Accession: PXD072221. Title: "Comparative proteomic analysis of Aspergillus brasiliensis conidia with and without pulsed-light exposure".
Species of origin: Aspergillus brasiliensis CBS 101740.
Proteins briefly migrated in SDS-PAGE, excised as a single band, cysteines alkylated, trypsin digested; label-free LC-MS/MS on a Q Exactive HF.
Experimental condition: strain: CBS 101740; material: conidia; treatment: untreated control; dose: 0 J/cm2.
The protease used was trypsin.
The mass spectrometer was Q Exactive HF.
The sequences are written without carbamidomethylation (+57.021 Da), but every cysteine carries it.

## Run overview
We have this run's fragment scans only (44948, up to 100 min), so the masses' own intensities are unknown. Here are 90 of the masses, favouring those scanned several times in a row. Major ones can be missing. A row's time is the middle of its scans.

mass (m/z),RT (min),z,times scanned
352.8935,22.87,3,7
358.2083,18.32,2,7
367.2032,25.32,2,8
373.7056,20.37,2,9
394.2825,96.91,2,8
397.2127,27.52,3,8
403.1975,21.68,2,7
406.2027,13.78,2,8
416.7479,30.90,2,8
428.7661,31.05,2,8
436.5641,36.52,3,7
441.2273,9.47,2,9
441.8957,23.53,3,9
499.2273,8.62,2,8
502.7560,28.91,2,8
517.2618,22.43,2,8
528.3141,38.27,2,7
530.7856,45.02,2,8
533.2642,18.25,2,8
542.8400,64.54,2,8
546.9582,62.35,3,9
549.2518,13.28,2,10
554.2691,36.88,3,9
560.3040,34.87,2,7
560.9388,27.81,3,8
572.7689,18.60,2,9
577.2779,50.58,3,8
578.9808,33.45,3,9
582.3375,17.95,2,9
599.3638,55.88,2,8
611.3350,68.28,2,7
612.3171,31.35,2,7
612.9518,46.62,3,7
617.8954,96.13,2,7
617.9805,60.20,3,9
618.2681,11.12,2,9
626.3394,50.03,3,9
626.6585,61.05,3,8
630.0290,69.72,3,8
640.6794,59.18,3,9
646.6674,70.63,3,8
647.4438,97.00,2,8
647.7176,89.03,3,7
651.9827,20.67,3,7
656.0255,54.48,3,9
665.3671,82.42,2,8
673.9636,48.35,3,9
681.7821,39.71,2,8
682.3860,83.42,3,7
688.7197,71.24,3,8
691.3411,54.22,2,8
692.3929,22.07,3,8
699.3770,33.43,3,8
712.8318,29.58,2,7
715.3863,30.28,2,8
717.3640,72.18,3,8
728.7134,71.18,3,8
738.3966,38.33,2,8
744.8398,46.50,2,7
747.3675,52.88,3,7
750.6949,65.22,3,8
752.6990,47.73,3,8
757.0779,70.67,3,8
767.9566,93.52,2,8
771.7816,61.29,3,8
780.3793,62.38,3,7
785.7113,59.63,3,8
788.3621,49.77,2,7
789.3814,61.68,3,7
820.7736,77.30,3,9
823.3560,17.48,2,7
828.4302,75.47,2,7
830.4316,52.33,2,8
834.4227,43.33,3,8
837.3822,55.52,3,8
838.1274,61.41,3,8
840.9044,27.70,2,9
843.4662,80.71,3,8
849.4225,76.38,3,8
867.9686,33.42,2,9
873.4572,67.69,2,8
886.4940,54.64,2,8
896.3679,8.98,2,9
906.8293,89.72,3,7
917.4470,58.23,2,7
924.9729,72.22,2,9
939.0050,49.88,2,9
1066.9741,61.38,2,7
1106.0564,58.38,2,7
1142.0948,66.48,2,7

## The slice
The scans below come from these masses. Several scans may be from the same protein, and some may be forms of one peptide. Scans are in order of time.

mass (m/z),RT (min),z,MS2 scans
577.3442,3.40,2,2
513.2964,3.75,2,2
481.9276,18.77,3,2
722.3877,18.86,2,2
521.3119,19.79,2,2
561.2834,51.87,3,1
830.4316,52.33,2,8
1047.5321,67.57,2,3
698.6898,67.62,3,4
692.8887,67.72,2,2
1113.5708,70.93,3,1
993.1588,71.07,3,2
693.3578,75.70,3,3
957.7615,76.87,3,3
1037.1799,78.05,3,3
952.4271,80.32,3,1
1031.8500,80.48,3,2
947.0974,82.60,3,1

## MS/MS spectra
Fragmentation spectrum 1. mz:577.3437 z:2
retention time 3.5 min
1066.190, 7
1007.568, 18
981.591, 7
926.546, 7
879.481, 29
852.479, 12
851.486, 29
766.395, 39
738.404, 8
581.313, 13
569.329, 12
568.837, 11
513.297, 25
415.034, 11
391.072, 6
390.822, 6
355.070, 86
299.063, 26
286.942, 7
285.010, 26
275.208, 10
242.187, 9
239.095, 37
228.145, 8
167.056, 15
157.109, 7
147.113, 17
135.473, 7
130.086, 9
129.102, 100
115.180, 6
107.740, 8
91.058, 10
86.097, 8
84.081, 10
Ranking:
#1 RAPGAQGQLKK (99%)
Source protein: linoleate 8R-lipoxygenase (ASPBRDRAFT_127895, A0A1L9UH05)
Peak labels:
- 84.081: immonium K-NH3
- 86.097: immonium L/I
- 129.102: y1-H2O
- 130.086: y1-NH3
- 147.113: y1
- 228.145: b2
- 275.208: y2
- 568.837: prec-NH3²⁺
- 581.313: b6
- 738.404: a8
- 766.395: b8
- 851.486: a9
- 879.481: b9
- 926.546: y9
- 1007.568: b10

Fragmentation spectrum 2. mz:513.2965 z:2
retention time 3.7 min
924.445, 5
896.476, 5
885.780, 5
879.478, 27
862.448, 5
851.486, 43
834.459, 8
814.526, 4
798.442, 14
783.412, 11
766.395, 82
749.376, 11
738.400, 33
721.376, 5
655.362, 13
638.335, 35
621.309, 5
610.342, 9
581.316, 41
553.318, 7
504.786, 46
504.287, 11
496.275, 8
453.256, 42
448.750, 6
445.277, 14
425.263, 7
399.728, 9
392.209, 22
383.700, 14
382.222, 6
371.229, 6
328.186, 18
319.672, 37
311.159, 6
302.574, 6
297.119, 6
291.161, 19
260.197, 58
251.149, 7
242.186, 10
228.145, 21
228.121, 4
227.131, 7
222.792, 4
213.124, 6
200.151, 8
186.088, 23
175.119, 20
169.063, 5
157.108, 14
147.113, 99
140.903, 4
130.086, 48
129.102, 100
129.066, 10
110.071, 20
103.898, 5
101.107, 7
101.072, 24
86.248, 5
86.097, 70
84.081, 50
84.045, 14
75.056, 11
Relative to scan 1, this peptide measures about 128.09 Da lighter. Recurring here: scan 1's b2, b6, b8, b9 and y1. Shifted by that mass: that scan's y9 to 798.442 (y8 here).
Ranking:
#1 RAPGAQGQLK (99%)
Source protein: linoleate 8R-lipoxygenase (ASPBRDRAFT_127895, A0A1L9UH05)
Peak labels:
- 84.045: immonium Q-NH3
- 84.081: immonium K-NH3
- 86.097: immonium L/I
- 101.072: immonium Q
- 101.107: immonium K
- 129.066: internal-GA
- 129.102: y1-H2O
- 130.086: y1-NH3
- 147.113: y1
- 186.088: internal-QG
- 200.151: a2
- 227.131: b5²⁺
- 228.145: b2
- 242.186: y2-H2O
- 260.197: y2
- 291.161: b6²⁺
- 311.159: b7-NH3²⁺
- 319.672: b7²⁺
- 371.229: y3-NH3
- 382.222: b4
- 383.700: b8²⁺
- 399.728: y8²⁺
- 425.263: a5
- 445.277: y4
- 453.256: b5
- 504.287: prec-H2O²⁺
- 504.786: prec-NH3²⁺
- 553.318: a6
- 581.316: b6
- 610.342: a7
- 621.309: b7-NH3
- 638.335: b7
- 738.400: a8
- 766.395: b8
- 798.442: y8
- 851.486: a9
- 862.448: b9-NH3
- 879.478: b9

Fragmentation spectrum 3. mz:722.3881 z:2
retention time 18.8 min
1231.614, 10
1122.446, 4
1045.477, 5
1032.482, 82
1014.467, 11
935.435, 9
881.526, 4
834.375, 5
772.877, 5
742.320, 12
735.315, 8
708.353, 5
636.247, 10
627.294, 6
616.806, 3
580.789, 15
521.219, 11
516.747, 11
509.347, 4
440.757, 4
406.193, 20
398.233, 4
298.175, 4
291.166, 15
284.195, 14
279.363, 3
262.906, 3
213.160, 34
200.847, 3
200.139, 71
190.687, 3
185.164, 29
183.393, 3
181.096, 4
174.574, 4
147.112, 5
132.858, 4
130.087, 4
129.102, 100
Ranking:
#1 LVAKPTVVDDN[Deamidated]GSK (99%)
Source protein: linoleate 8R-lipoxygenase (ASPBRDRAFT_127895, A0A1L9UH05)
Peak labels:
- 129.102: y1-H2O
- 130.087: y1-NH3
- 147.112: y1
- 185.164: a2
- 200.139: internal-AK
- 213.160: b2
- 284.195: b3
- 291.166: y3
- 298.175: internal-PTV
- 406.193: y4
- 509.347: b5
- 516.747: y10²⁺
- 521.219: y5
- 580.789: y11²⁺
- 627.294: internal-PTVVDD
- 636.247: y6
- 735.315: y7
- 834.375: y8
- 935.435: y9
- 1014.467: y10-H2O
- 1032.482: y10
- 1231.614: y12

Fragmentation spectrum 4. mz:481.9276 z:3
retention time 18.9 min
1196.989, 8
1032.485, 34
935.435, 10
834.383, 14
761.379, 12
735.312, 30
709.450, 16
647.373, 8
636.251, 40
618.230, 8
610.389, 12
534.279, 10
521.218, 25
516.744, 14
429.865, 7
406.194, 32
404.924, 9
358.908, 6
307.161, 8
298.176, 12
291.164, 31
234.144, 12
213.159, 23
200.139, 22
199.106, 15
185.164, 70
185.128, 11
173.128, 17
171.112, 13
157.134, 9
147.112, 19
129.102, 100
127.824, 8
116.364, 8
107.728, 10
The same neutral mass as scan 3, in a different charge state and at about the same time. Recurring here: scan 3's y4, y5, y6, y7, y8, y9, y10 and y10²⁺.
Ranking:
#1 LVAKPTVVDDN[Deamidated]GSK (99%)
Source protein: linoleate 8R-lipoxygenase (ASPBRDRAFT_127895, A0A1L9UH05)
Peak labels:
- 129.102: y1-H2O
- 147.112: y1
- 171.112: internal-VA
- 185.164: a2
- 199.106: internal-PT
- 200.139: internal-AK
- 213.159: b2
- 234.144: y2
- 291.164: y3
- 298.176: internal-PTV
- 406.194: y4
- 516.744: y10²⁺
- 521.218: y5
- 610.389: b6
- 618.230: y6-H2O
- 636.251: y6
- 709.450: b7
- 735.312: y7
- 834.383: y8
- 935.435: y9
- 1032.485: y10

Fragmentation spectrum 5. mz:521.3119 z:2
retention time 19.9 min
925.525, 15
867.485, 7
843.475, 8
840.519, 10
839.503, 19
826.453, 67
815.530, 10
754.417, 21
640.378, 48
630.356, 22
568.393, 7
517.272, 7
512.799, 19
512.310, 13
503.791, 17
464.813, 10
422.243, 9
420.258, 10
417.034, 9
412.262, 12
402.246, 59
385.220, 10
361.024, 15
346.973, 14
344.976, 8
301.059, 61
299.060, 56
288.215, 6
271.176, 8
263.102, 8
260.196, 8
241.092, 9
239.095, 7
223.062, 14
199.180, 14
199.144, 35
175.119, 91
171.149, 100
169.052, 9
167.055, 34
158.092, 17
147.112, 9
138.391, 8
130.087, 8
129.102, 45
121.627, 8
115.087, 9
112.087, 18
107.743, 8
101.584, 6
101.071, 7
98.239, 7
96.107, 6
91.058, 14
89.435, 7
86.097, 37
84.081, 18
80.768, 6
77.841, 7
Ranking:
#1 VVGRLDNLR (99%)
Source protein: linoleate 8R-lipoxygenase (ASPBRDRAFT_127895, A0A1L9UH05)
Peak labels:
- 86.097: immonium L/I
- 112.087: immonium R-NH3
- 158.092: y1-NH3
- 171.149: a2
- 175.119: y1
- 199.144: b2
- 271.176: y2-NH3
- 385.220: y3-NH3
- 402.246: y3
- 412.262: b4
- 422.243: y7²⁺
- 512.310: prec-H2O²⁺
- 512.799: prec-NH3²⁺
- 517.272: y4
- 630.356: y5
- 640.378: b6
- 754.417: b7
- 826.453: y7-NH3
- 843.475: y7
- 925.525: y8-NH3

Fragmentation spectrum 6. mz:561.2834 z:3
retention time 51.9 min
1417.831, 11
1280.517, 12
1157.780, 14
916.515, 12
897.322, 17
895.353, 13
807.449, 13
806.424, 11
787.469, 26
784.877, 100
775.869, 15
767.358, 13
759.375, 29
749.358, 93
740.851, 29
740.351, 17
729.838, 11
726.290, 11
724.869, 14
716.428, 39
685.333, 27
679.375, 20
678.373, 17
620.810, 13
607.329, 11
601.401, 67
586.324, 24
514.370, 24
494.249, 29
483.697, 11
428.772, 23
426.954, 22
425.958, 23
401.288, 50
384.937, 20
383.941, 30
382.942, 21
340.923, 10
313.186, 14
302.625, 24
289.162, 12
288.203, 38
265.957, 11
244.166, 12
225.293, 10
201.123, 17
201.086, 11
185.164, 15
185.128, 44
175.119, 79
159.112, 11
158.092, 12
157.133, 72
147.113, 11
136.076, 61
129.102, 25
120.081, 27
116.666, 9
Ranking:
#1 LAQENTSEADSLLLR, carrying a sodium ion in place of a proton (+21.982 Da) at an undetermined site (90%)
Source protein: linoleate 8R-lipoxygenase (ASPBRDRAFT_127895, A0A1L9UH05)
Peak labels:
- 157.133: a2
- 158.092: y1-NH3
- 175.119: y1
- 185.128: b2
- 201.123: internal-SL
- 288.203: y2
- 313.186: b3
- 401.288: y3
- 514.370: y4
- 601.401: y5
- 620.810: y11²⁺
- 685.333: y12²⁺
- 716.428: y6
- 740.351: y13-H2O²⁺
- 740.851: y13-NH3²⁺
- 749.358: y13²⁺
- 775.869: y14-H2O²⁺
- 784.877: y14²⁺
- 787.469: y7

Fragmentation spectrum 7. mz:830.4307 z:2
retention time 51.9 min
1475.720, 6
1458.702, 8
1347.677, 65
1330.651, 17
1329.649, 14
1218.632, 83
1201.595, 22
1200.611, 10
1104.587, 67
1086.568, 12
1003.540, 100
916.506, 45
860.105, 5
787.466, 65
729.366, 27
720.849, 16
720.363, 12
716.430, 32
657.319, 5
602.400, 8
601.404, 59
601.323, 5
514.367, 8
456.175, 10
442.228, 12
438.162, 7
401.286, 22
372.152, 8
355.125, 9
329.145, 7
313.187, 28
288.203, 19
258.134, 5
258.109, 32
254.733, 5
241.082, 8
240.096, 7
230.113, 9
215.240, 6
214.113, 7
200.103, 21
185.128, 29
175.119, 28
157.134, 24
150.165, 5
Against scan 6, this peptide measures about 21.98 Da lighter. Shared peaks include scan 6's b3, y1, y2, y3, y4, y5, y6 and y7.
Ranking:
#1 LAQENTSEADSLLLR (99%)
Source protein: linoleate 8R-lipoxygenase (ASPBRDRAFT_127895, A0A1L9UH05)
Peak labels:
- 157.134: a2
- 175.119: y1
- 185.128: b2
- 200.103: internal-AQ
- 230.113: internal-QE-CO
- 240.096: internal-QE-H2O
- 258.109: internal-QE
- 288.203: y2
- 313.187: b3
- 329.145: internal-AQE
- 372.152: internal-QEN
- 401.286: y3
- 442.228: b4
- 514.367: y4
- 601.404: y5
- 657.319: b6
- 716.430: y6
- 729.366: y13-H2O²⁺
- 787.466: y7
- 916.506: y8
- 1003.540: y9
- 1086.568: y10-H2O
- 1104.587: y10
- 1200.611: y11-H2O
- 1201.595: y11-NH3
- 1218.632: y11
- 1329.649: y12-H2O
- 1330.651: y12-NH3
- 1347.677: y12
- 1458.702: y13-NH3
- 1475.720: y13

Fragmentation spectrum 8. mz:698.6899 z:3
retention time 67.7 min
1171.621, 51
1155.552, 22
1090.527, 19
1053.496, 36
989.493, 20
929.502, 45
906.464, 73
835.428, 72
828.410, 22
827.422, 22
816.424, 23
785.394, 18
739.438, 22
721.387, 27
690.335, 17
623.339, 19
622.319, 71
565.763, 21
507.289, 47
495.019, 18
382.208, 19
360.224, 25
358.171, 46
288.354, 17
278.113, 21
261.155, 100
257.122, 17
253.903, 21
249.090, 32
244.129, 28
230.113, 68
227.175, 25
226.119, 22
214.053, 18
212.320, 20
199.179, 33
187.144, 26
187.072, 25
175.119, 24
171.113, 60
Ranking:
#1 AVTQQLGELTM[Oxidation]ANVDFVNK (99%)
Source protein: linoleate 8R-lipoxygenase (ASPBRDRAFT_127895, A0A1L9UH05)
Peak labels:
- 171.113: b2
- 187.072: internal-GE
- 230.113: internal-TQ
- 244.129: y2-NH3
- 249.090: internal-TM[Oxidation]
- 257.122: internal-QQ
- 261.155: y2
- 358.171: internal-TQQ
- 360.224: y3
- 382.208: b4-H2O
- 507.289: y4
- 622.319: y5
- 690.335: y12-NH3²⁺
- 721.387: y6
- 827.422: b8
- 835.428: y7
- 906.464: y8
- 1053.496: y9

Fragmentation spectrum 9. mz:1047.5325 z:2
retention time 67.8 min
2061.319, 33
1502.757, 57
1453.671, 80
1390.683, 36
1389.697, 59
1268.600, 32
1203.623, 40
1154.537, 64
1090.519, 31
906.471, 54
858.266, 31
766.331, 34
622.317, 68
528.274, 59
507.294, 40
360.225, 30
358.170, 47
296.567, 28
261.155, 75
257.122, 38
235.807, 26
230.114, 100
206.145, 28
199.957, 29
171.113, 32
The same neutral mass as scan 8, in a different charge state and at about the same time. The peaks in common include that scan's b2, y2, y3, y4, y5 and y8.
Ranking:
#1 AVTQQLGELTM[Oxidation]ANVDFVNK (99%)
Source protein: linoleate 8R-lipoxygenase (ASPBRDRAFT_127895, A0A1L9UH05)
Peak labels:
- 171.113: b2
- 230.114: internal-TQ
- 257.122: internal-QQ
- 261.155: y2
- 358.170: internal-TQQ
- 360.225: y3
- 507.294: y4
- 528.274: b5
- 622.317: y5
- 906.471: y8
- 1154.537: y10
- 1389.697: y13-CH4SO
- 1453.671: y13

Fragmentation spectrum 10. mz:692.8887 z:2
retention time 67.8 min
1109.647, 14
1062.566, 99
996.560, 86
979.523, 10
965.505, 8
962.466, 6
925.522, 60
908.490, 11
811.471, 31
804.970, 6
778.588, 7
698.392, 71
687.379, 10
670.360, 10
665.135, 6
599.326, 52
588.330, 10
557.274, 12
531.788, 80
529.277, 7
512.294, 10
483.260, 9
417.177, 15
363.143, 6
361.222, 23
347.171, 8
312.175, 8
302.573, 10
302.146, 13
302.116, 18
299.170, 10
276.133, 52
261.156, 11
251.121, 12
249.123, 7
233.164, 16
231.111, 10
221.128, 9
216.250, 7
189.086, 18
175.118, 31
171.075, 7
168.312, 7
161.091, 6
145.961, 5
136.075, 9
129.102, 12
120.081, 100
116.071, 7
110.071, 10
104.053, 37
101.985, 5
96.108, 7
Ranking:
#1 AGFIANLVSSLHR (99%)
Source protein: linoleate 8R-lipoxygenase (ASPBRDRAFT_127895, A0A1L9UH05)
Peak labels:
- 110.071: immonium H
- 120.081: immonium F
- 175.118: y1
- 276.133: b3
- 299.170: internal-IAN
- 312.175: y2
- 512.294: y4
- 557.274: b6-NH3
- 599.326: y5
- 670.360: b7-NH3
- 687.379: b7
- 698.392: y6
- 811.471: y7
- 908.490: y8-NH3
- 925.522: y8
- 979.523: y9-NH3
- 996.560: y9
- 1109.647: y10

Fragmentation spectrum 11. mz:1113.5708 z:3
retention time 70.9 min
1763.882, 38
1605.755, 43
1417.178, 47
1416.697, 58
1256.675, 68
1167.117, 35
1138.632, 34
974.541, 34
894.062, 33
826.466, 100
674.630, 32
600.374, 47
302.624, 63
Ranking:
#1 YTLKPGQSVLCNLVSASM[Oxidation]DPVSFPEPEKVK as its M+2 isotope (45%)
#2 YTLKPGQSVLCN[Deamidated]LVSASM[Oxidation]DPVSFPEPEKVK as its M+1 isotope (15%)
#3 something unlisted (40%)
Either deamidation, or the instrument picked a heavier isotope.
Source protein: linoleate 8R-lipoxygenase (ASPBRDRAFT_127895, A0A1L9UH05), if the peptide is right
Peak labels (top candidate):
- 600.374: y5
- 826.466: y7
- 974.541: b9
- 1256.675: y11
- 1605.755: y14
- 1763.882: y16

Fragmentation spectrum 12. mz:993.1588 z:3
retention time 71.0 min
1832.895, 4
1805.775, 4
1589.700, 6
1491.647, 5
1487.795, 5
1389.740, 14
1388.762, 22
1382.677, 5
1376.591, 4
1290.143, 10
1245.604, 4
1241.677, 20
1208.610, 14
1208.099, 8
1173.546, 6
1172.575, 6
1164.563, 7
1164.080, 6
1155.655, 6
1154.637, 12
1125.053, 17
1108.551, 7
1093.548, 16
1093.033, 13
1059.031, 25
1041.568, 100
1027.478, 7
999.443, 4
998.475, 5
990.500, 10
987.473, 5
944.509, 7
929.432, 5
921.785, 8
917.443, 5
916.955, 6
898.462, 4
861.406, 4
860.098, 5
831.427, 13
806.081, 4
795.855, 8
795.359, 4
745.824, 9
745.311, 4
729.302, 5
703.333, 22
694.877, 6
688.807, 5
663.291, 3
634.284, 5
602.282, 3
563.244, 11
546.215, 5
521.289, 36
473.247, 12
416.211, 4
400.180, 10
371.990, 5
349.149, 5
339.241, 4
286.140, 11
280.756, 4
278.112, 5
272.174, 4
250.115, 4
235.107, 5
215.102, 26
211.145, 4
Ranking:
#1 DVANYAQVHFCANVFSLPLKTESNPR (99%)
Source protein: linoleate 8R-lipoxygenase (ASPBRDRAFT_127895, A0A1L9UH05)
Peak labels:
- 211.145: internal-LP
- 215.102: b2
- 235.107: internal-YA
- 272.174: y2
- 278.112: internal-NY
- 286.140: b3
- 349.149: internal-ANY
- 400.180: b4
- 416.211: y7²⁺
- 473.247: y4
- 521.289: y9²⁺
- 546.215: b5-NH3
- 563.244: b5
- 602.282: y5
- 634.284: b6
- 688.807: b12²⁺
- 694.877: y12²⁺
- 703.333: y6
- 745.311: b7-NH3
- 745.824: b13²⁺
- 795.359: b14²⁺
- 795.855: b14²⁺ M+1
- 831.427: y7
- 861.406: b8
- 916.955: y16²⁺
- 921.785: y24³⁺
- 944.509: y8
- 987.473: prec-NH3³⁺
- 990.500: y17²⁺
- 998.475: b9
- 1041.568: y9
- 1059.031: y18²⁺
- 1108.551: y19²⁺
- 1154.637: y10
- 1164.080: y20-NH3²⁺
- 1172.575: y20²⁺
- 1208.099: y21²⁺
- 1208.610: y21²⁺ M+1
- 1241.677: y11
- 1376.591: b12
- 1388.762: y12
- 1487.795: y13
- 1589.700: b14
- 1805.775: b16-H2O
- 1832.895: y16

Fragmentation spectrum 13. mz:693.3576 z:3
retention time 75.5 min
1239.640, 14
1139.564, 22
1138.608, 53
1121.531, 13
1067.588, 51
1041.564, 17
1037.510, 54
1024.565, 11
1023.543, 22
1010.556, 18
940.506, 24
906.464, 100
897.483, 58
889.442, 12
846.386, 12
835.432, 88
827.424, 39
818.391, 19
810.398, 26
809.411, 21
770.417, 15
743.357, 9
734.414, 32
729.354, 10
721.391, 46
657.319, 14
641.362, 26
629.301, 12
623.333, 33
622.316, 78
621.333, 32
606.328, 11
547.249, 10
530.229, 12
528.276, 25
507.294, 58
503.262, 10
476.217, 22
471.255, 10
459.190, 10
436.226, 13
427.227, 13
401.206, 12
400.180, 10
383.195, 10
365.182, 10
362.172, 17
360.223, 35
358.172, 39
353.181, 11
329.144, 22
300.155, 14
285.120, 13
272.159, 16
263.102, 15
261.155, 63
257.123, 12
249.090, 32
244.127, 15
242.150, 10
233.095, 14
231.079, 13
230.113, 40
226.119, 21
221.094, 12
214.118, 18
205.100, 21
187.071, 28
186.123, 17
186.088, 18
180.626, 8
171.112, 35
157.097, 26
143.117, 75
Against scan 8, the neutral mass is about 16.00 Da lighter. Recurring here: that scan's b8, y2, y3, y4, y5, y6, y7 and y8. Moved by the same mass: scan 8's y9 to 1037.510.
Ranking:
#1 AVTQQLGELTMANVDFVNK (99%)
Source protein: linoleate 8R-lipoxygenase (ASPBRDRAFT_127895, A0A1L9UH05)
Peak labels:
- 143.117: a2
- 171.112: b2
- 186.088: internal-AN
- 186.123: internal-NV-CO
- 187.071: internal-GE
- 205.100: internal-TM-CO
- 214.118: internal-NV
- 230.113: internal-TQ
- 233.095: internal-TM
- 242.150: internal-QL
- 244.127: y2-NH3
- 257.123: internal-QQ
- 261.155: y2
- 263.102: internal-DF
- 272.159: b3
- 300.155: internal-LGE
- 329.144: internal-NVD
- 358.172: internal-TQQ
- 360.223: y3
- 362.172: internal-VDF
- 383.195: b4-NH3
- 400.180: internal-ANVD
- 401.206: internal-GELT
- 427.227: internal-QQLG
- 471.255: internal-TQQL
- 476.217: internal-NVDF
- 507.294: y4
- 528.276: b5
- 622.316: y5
- 641.362: b6
- 721.391: y6
- 809.411: b8-H2O
- 810.398: b8-NH3
- 818.391: y7-NH3
- 827.424: b8
- 835.432: y7
- 889.442: y8-NH3
- 906.464: y8
- 940.506: b9
- 1023.543: b10-H2O
- 1037.510: y9
- 1041.564: b10
- 1121.531: y10-NH3

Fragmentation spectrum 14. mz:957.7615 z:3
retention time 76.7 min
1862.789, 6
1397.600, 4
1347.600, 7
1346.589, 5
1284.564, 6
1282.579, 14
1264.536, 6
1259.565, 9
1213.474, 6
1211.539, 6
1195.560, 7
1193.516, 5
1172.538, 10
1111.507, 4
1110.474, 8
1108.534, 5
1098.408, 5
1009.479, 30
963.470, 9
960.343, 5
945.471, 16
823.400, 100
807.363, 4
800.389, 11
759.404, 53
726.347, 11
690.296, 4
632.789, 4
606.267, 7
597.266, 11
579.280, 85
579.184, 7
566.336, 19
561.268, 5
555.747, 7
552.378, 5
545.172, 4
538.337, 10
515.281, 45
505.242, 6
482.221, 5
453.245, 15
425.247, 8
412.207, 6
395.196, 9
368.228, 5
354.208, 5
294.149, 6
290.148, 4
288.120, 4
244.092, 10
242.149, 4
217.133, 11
Ranking:
#1 IAGPGGISMYM[Dioxidation]TADQSSYWPFPSTM[Oxidation]K (45%)
#2 IAGPGGISM[Dioxidation]YMTADQSSYWPFPSTM[Oxidation]K (40%)
Positional isomers that this scan does not fully resolve.
Source protein: linoleate 8R-lipoxygenase (ASPBRDRAFT_127895, A0A1L9UH05)
Peak labels (top candidate):
- 242.149: b3
- 244.092: internal-DQ
- 288.120: internal-TAD
- 290.148: y5²⁺
- 294.149: y2
- 395.196: y3
- 412.207: y7²⁺
- 425.247: a6
- 453.245: b6
- 482.221: y4
- 505.242: y8²⁺
- 515.281: y5-CH4SO
- 538.337: a7
- 545.172: internal-SMYM[Dioxidation]
- 561.268: y5-H2O
- 566.336: b7
- 579.280: y5
- 726.347: y6
- 759.404: y7-CH4SO
- 823.400: y7
- 1009.479: y8
- 1172.538: y9
- 1193.516: b12-H2O
- 1211.539: b12
- 1259.565: y10
- 1282.579: b13
- 1346.589: y11
- 1347.600: y11 M+1
- 1397.600: b14
- 1862.789: b18

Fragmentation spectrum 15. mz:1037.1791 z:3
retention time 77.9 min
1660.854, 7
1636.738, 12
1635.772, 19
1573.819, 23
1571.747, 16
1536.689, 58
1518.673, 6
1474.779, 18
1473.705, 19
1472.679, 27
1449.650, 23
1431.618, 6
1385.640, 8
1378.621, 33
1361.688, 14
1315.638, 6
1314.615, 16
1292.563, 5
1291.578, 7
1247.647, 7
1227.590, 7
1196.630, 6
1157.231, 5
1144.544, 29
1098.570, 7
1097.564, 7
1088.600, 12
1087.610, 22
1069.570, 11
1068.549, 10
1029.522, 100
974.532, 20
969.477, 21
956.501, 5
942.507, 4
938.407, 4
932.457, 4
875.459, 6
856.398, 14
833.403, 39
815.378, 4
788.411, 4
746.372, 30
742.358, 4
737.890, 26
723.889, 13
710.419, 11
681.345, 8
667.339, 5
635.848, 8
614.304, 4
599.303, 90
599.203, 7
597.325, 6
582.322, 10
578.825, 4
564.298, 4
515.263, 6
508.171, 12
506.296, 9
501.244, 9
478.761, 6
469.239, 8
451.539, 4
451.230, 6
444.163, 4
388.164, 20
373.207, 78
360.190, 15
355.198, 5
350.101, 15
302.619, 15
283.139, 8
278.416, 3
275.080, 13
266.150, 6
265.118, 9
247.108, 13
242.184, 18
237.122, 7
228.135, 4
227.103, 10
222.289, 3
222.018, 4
Ranking:
#1 YTLKPGQSVLCNLVSASM[Oxidation]DPVSFPEPEK (99%)
Source protein: linoleate 8R-lipoxygenase (ASPBRDRAFT_127895, A0A1L9UH05)
Peak labels:
- 227.103: internal-PE
- 228.135: internal-NL
- 237.122: a2
- 242.184: internal-LK
- 247.108: b2-H2O
- 265.118: b2
- 275.080: internal-CN
- 283.139: internal-PGQ
- 350.101: internal-SM[Oxidation]D
- 355.198: y3-H2O
- 360.190: b3-H2O
- 373.207: y3
- 388.164: internal-LCN
- 469.239: internal-PGQSV
- 478.761: b9-H2O²⁺
- 501.244: internal-LCNL
- 506.296: b4
- 515.263: y9²⁺
- 582.322: internal-PGQSVL
- 599.303: y5
- 681.345: b12²⁺
- 737.890: b13²⁺
- 746.372: y6
- 815.378: y7-H2O
- 833.403: y7
- 875.459: b8
- 932.457: y8
- 956.501: b9-H2O
- 974.532: b9
- 1029.522: y9
- 1087.610: b10
- 1144.544: y10
- 1227.590: y11-CH4SO
- 1247.647: b11
- 1291.578: y11
- 1314.615: y12-CH4SO
- 1361.688: b12
- 1378.621: y12
- 1431.618: y13-H2O
- 1449.650: y13
- 1472.679: y14-CH4SO
- 1473.705: y27²⁺
- 1474.779: b13
- 1518.673: y14-H2O
- 1536.689: y14
- 1571.747: y15-CH4SO
- 1573.819: b14
- 1635.772: y15
- 1660.854: b15

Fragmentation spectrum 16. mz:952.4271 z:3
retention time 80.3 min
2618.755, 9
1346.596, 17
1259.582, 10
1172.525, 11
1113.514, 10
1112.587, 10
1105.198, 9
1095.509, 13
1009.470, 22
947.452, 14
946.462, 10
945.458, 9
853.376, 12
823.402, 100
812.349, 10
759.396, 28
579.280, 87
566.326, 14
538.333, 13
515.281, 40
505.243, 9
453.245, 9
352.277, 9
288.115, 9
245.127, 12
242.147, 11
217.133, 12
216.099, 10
Ranking:
#1 IAGPGGISMYM[Oxidation]TADQSSYWPFPSTM[Oxidation]K (70%)
#2 IAGPGGISM[Oxidation]YMTADQSSYWPFPSTM[Oxidation]K (20%)
Positional isomers that this scan does not fully resolve.
Source protein: linoleate 8R-lipoxygenase (ASPBRDRAFT_127895, A0A1L9UH05)
Peak labels (top candidate):
- 216.099: internal-QS
- 217.133: internal-PF-CO
- 242.147: b3
- 245.127: internal-PF
- 288.115: internal-TAD
- 453.245: b6
- 505.243: y8²⁺
- 515.281: y5-CH4SO
- 538.333: a7
- 566.326: b7
- 579.280: y5
- 759.396: y7-CH4SO
- 823.402: y7
- 947.452: b10
- 1009.470: y8
- 1172.525: y9
- 1259.582: y10
- 1346.596: y11

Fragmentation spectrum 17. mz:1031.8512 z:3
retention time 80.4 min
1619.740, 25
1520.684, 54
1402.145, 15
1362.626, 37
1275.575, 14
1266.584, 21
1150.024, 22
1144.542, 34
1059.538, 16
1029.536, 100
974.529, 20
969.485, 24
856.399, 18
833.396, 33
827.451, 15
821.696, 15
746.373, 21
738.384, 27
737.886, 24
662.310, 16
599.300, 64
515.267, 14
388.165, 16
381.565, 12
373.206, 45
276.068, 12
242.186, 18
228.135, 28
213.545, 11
Relative to scan 15, this peptide measures about 15.98 Da lighter. Recurring here: that scan's b13²⁺, y3, y5, y6, y7, y9, y9²⁺ and y10. Shifted by that mass: that scan's y11 to 1275.575, y12 to 1362.626, y14 to 1520.684.
Ranking:
#1 YTLKPGQSVLCNLVSASMDPVSFPEPEK (90%)
Source protein: linoleate 8R-lipoxygenase (ASPBRDRAFT_127895, A0A1L9UH05)
Peak labels:
- 228.135: internal-NL
- 242.186: internal-LK
- 373.206: y3
- 388.165: internal-LCN
- 515.267: y9²⁺
- 599.300: y5
- 737.886: b13²⁺
- 738.384: b13²⁺ M+1
- 746.373: y6
- 833.396: y7
- 974.529: b9
- 1029.536: y9
- 1144.542: y10
- 1275.575: y11
- 1362.626: y12
- 1520.684: y14
- 1619.740: y15

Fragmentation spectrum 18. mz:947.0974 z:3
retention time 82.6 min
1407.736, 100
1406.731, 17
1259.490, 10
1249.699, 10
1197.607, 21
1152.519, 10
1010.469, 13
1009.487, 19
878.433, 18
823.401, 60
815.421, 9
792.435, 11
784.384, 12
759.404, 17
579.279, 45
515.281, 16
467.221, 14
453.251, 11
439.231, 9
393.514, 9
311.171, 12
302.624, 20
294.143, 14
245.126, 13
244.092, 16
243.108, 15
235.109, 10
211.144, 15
Ranking:
#1 IAGPGGISMYMTADQSSYWPFPSTM[Oxidation]K (60%)
#2 something unlisted (40%)
Source protein: linoleate 8R-lipoxygenase (ASPBRDRAFT_127895, A0A1L9UH05), if the peptide is right
Peak labels:
- 294.143: y2
- 453.251: b6
- 515.281: y5-CH4SO
- 579.279: y5
- 759.404: y7-CH4SO
- 823.401: y7
- 1009.487: y8

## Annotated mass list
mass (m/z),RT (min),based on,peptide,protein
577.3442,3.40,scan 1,RAPGAQGQLKK,linoleate 8R-lipoxygenase (A0A1L9UH05)
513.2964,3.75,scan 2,RAPGAQGQLK,linoleate 8R-lipoxygenase (A0A1L9UH05)
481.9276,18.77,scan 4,LVAKPTVVDDN[Deamidated]GSK,linoleate 8R-lipoxygenase (A0A1L9UH05)
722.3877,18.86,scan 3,LVAKPTVVDDN[Deamidated]GSK,linoleate 8R-lipoxygenase (A0A1L9UH05)
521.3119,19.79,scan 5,VVGRLDNLR,linoleate 8R-lipoxygenase (A0A1L9UH05)
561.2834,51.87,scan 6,"LAQENTSEADSLLLR, carrying a sodium ion in place of a proton (+21.982 Da) at an undetermined site",linoleate 8R-lipoxygenase (A0A1L9UH05)
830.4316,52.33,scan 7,LAQENTSEADSLLLR,linoleate 8R-lipoxygenase (A0A1L9UH05)
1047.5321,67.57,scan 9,AVTQQLGELTM[Oxidation]ANVDFVNK,linoleate 8R-lipoxygenase (A0A1L9UH05)
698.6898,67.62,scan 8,AVTQQLGELTM[Oxidation]ANVDFVNK,linoleate 8R-lipoxygenase (A0A1L9UH05)
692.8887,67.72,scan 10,AGFIANLVSSLHR,linoleate 8R-lipoxygenase (A0A1L9UH05)
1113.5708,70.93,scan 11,YTLKPGQSVLCNLVSASM[Oxidation]DPVSFPEPEKVK as its M+2 isotope (only a guess),"linoleate 8R-lipoxygenase (A0A1L9UH05), if the peptide is right"
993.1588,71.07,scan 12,DVANYAQVHFCANVFSLPLKTESNPR,linoleate 8R-lipoxygenase (A0A1L9UH05)
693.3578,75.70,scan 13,AVTQQLGELTMANVDFVNK,linoleate 8R-lipoxygenase (A0A1L9UH05)
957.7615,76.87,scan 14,IAGPGGISMYM[Dioxidation]TADQSSYWPFPSTM[Oxidation]K (site uncertain),linoleate 8R-lipoxygenase (A0A1L9UH05)
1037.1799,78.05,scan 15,YTLKPGQSVLCNLVSASM[Oxidation]DPVSFPEPEK,linoleate 8R-lipoxygenase (A0A1L9UH05)
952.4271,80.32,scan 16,IAGPGGISMYM[Oxidation]TADQSSYWPFPSTM[Oxidation]K (site uncertain),linoleate 8R-lipoxygenase (A0A1L9UH05)
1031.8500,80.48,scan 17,YTLKPGQSVLCNLVSASMDPVSFPEPEK,linoleate 8R-lipoxygenase (A0A1L9UH05)
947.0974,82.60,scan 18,IAGPGGISMYMTADQSSYWPFPSTM[Oxidation]K (uncertain),"linoleate 8R-lipoxygenase (A0A1L9UH05), if the peptide is right"

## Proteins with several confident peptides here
- Scans 1, 2, 3, 4, 5, 6, 7, 8, 9, 10, 12, 13, 14, 15, 16 and 17: 10 peptides of linoleate 8R-lipoxygenase (ASPBRDRAFT_127895, A0A1L9UH05). These scans cover residues 755-780, 817-848, 915-929, 946-987 and 1023-1068 of its 1081 residues. Scans 11 and 18 may belong here too.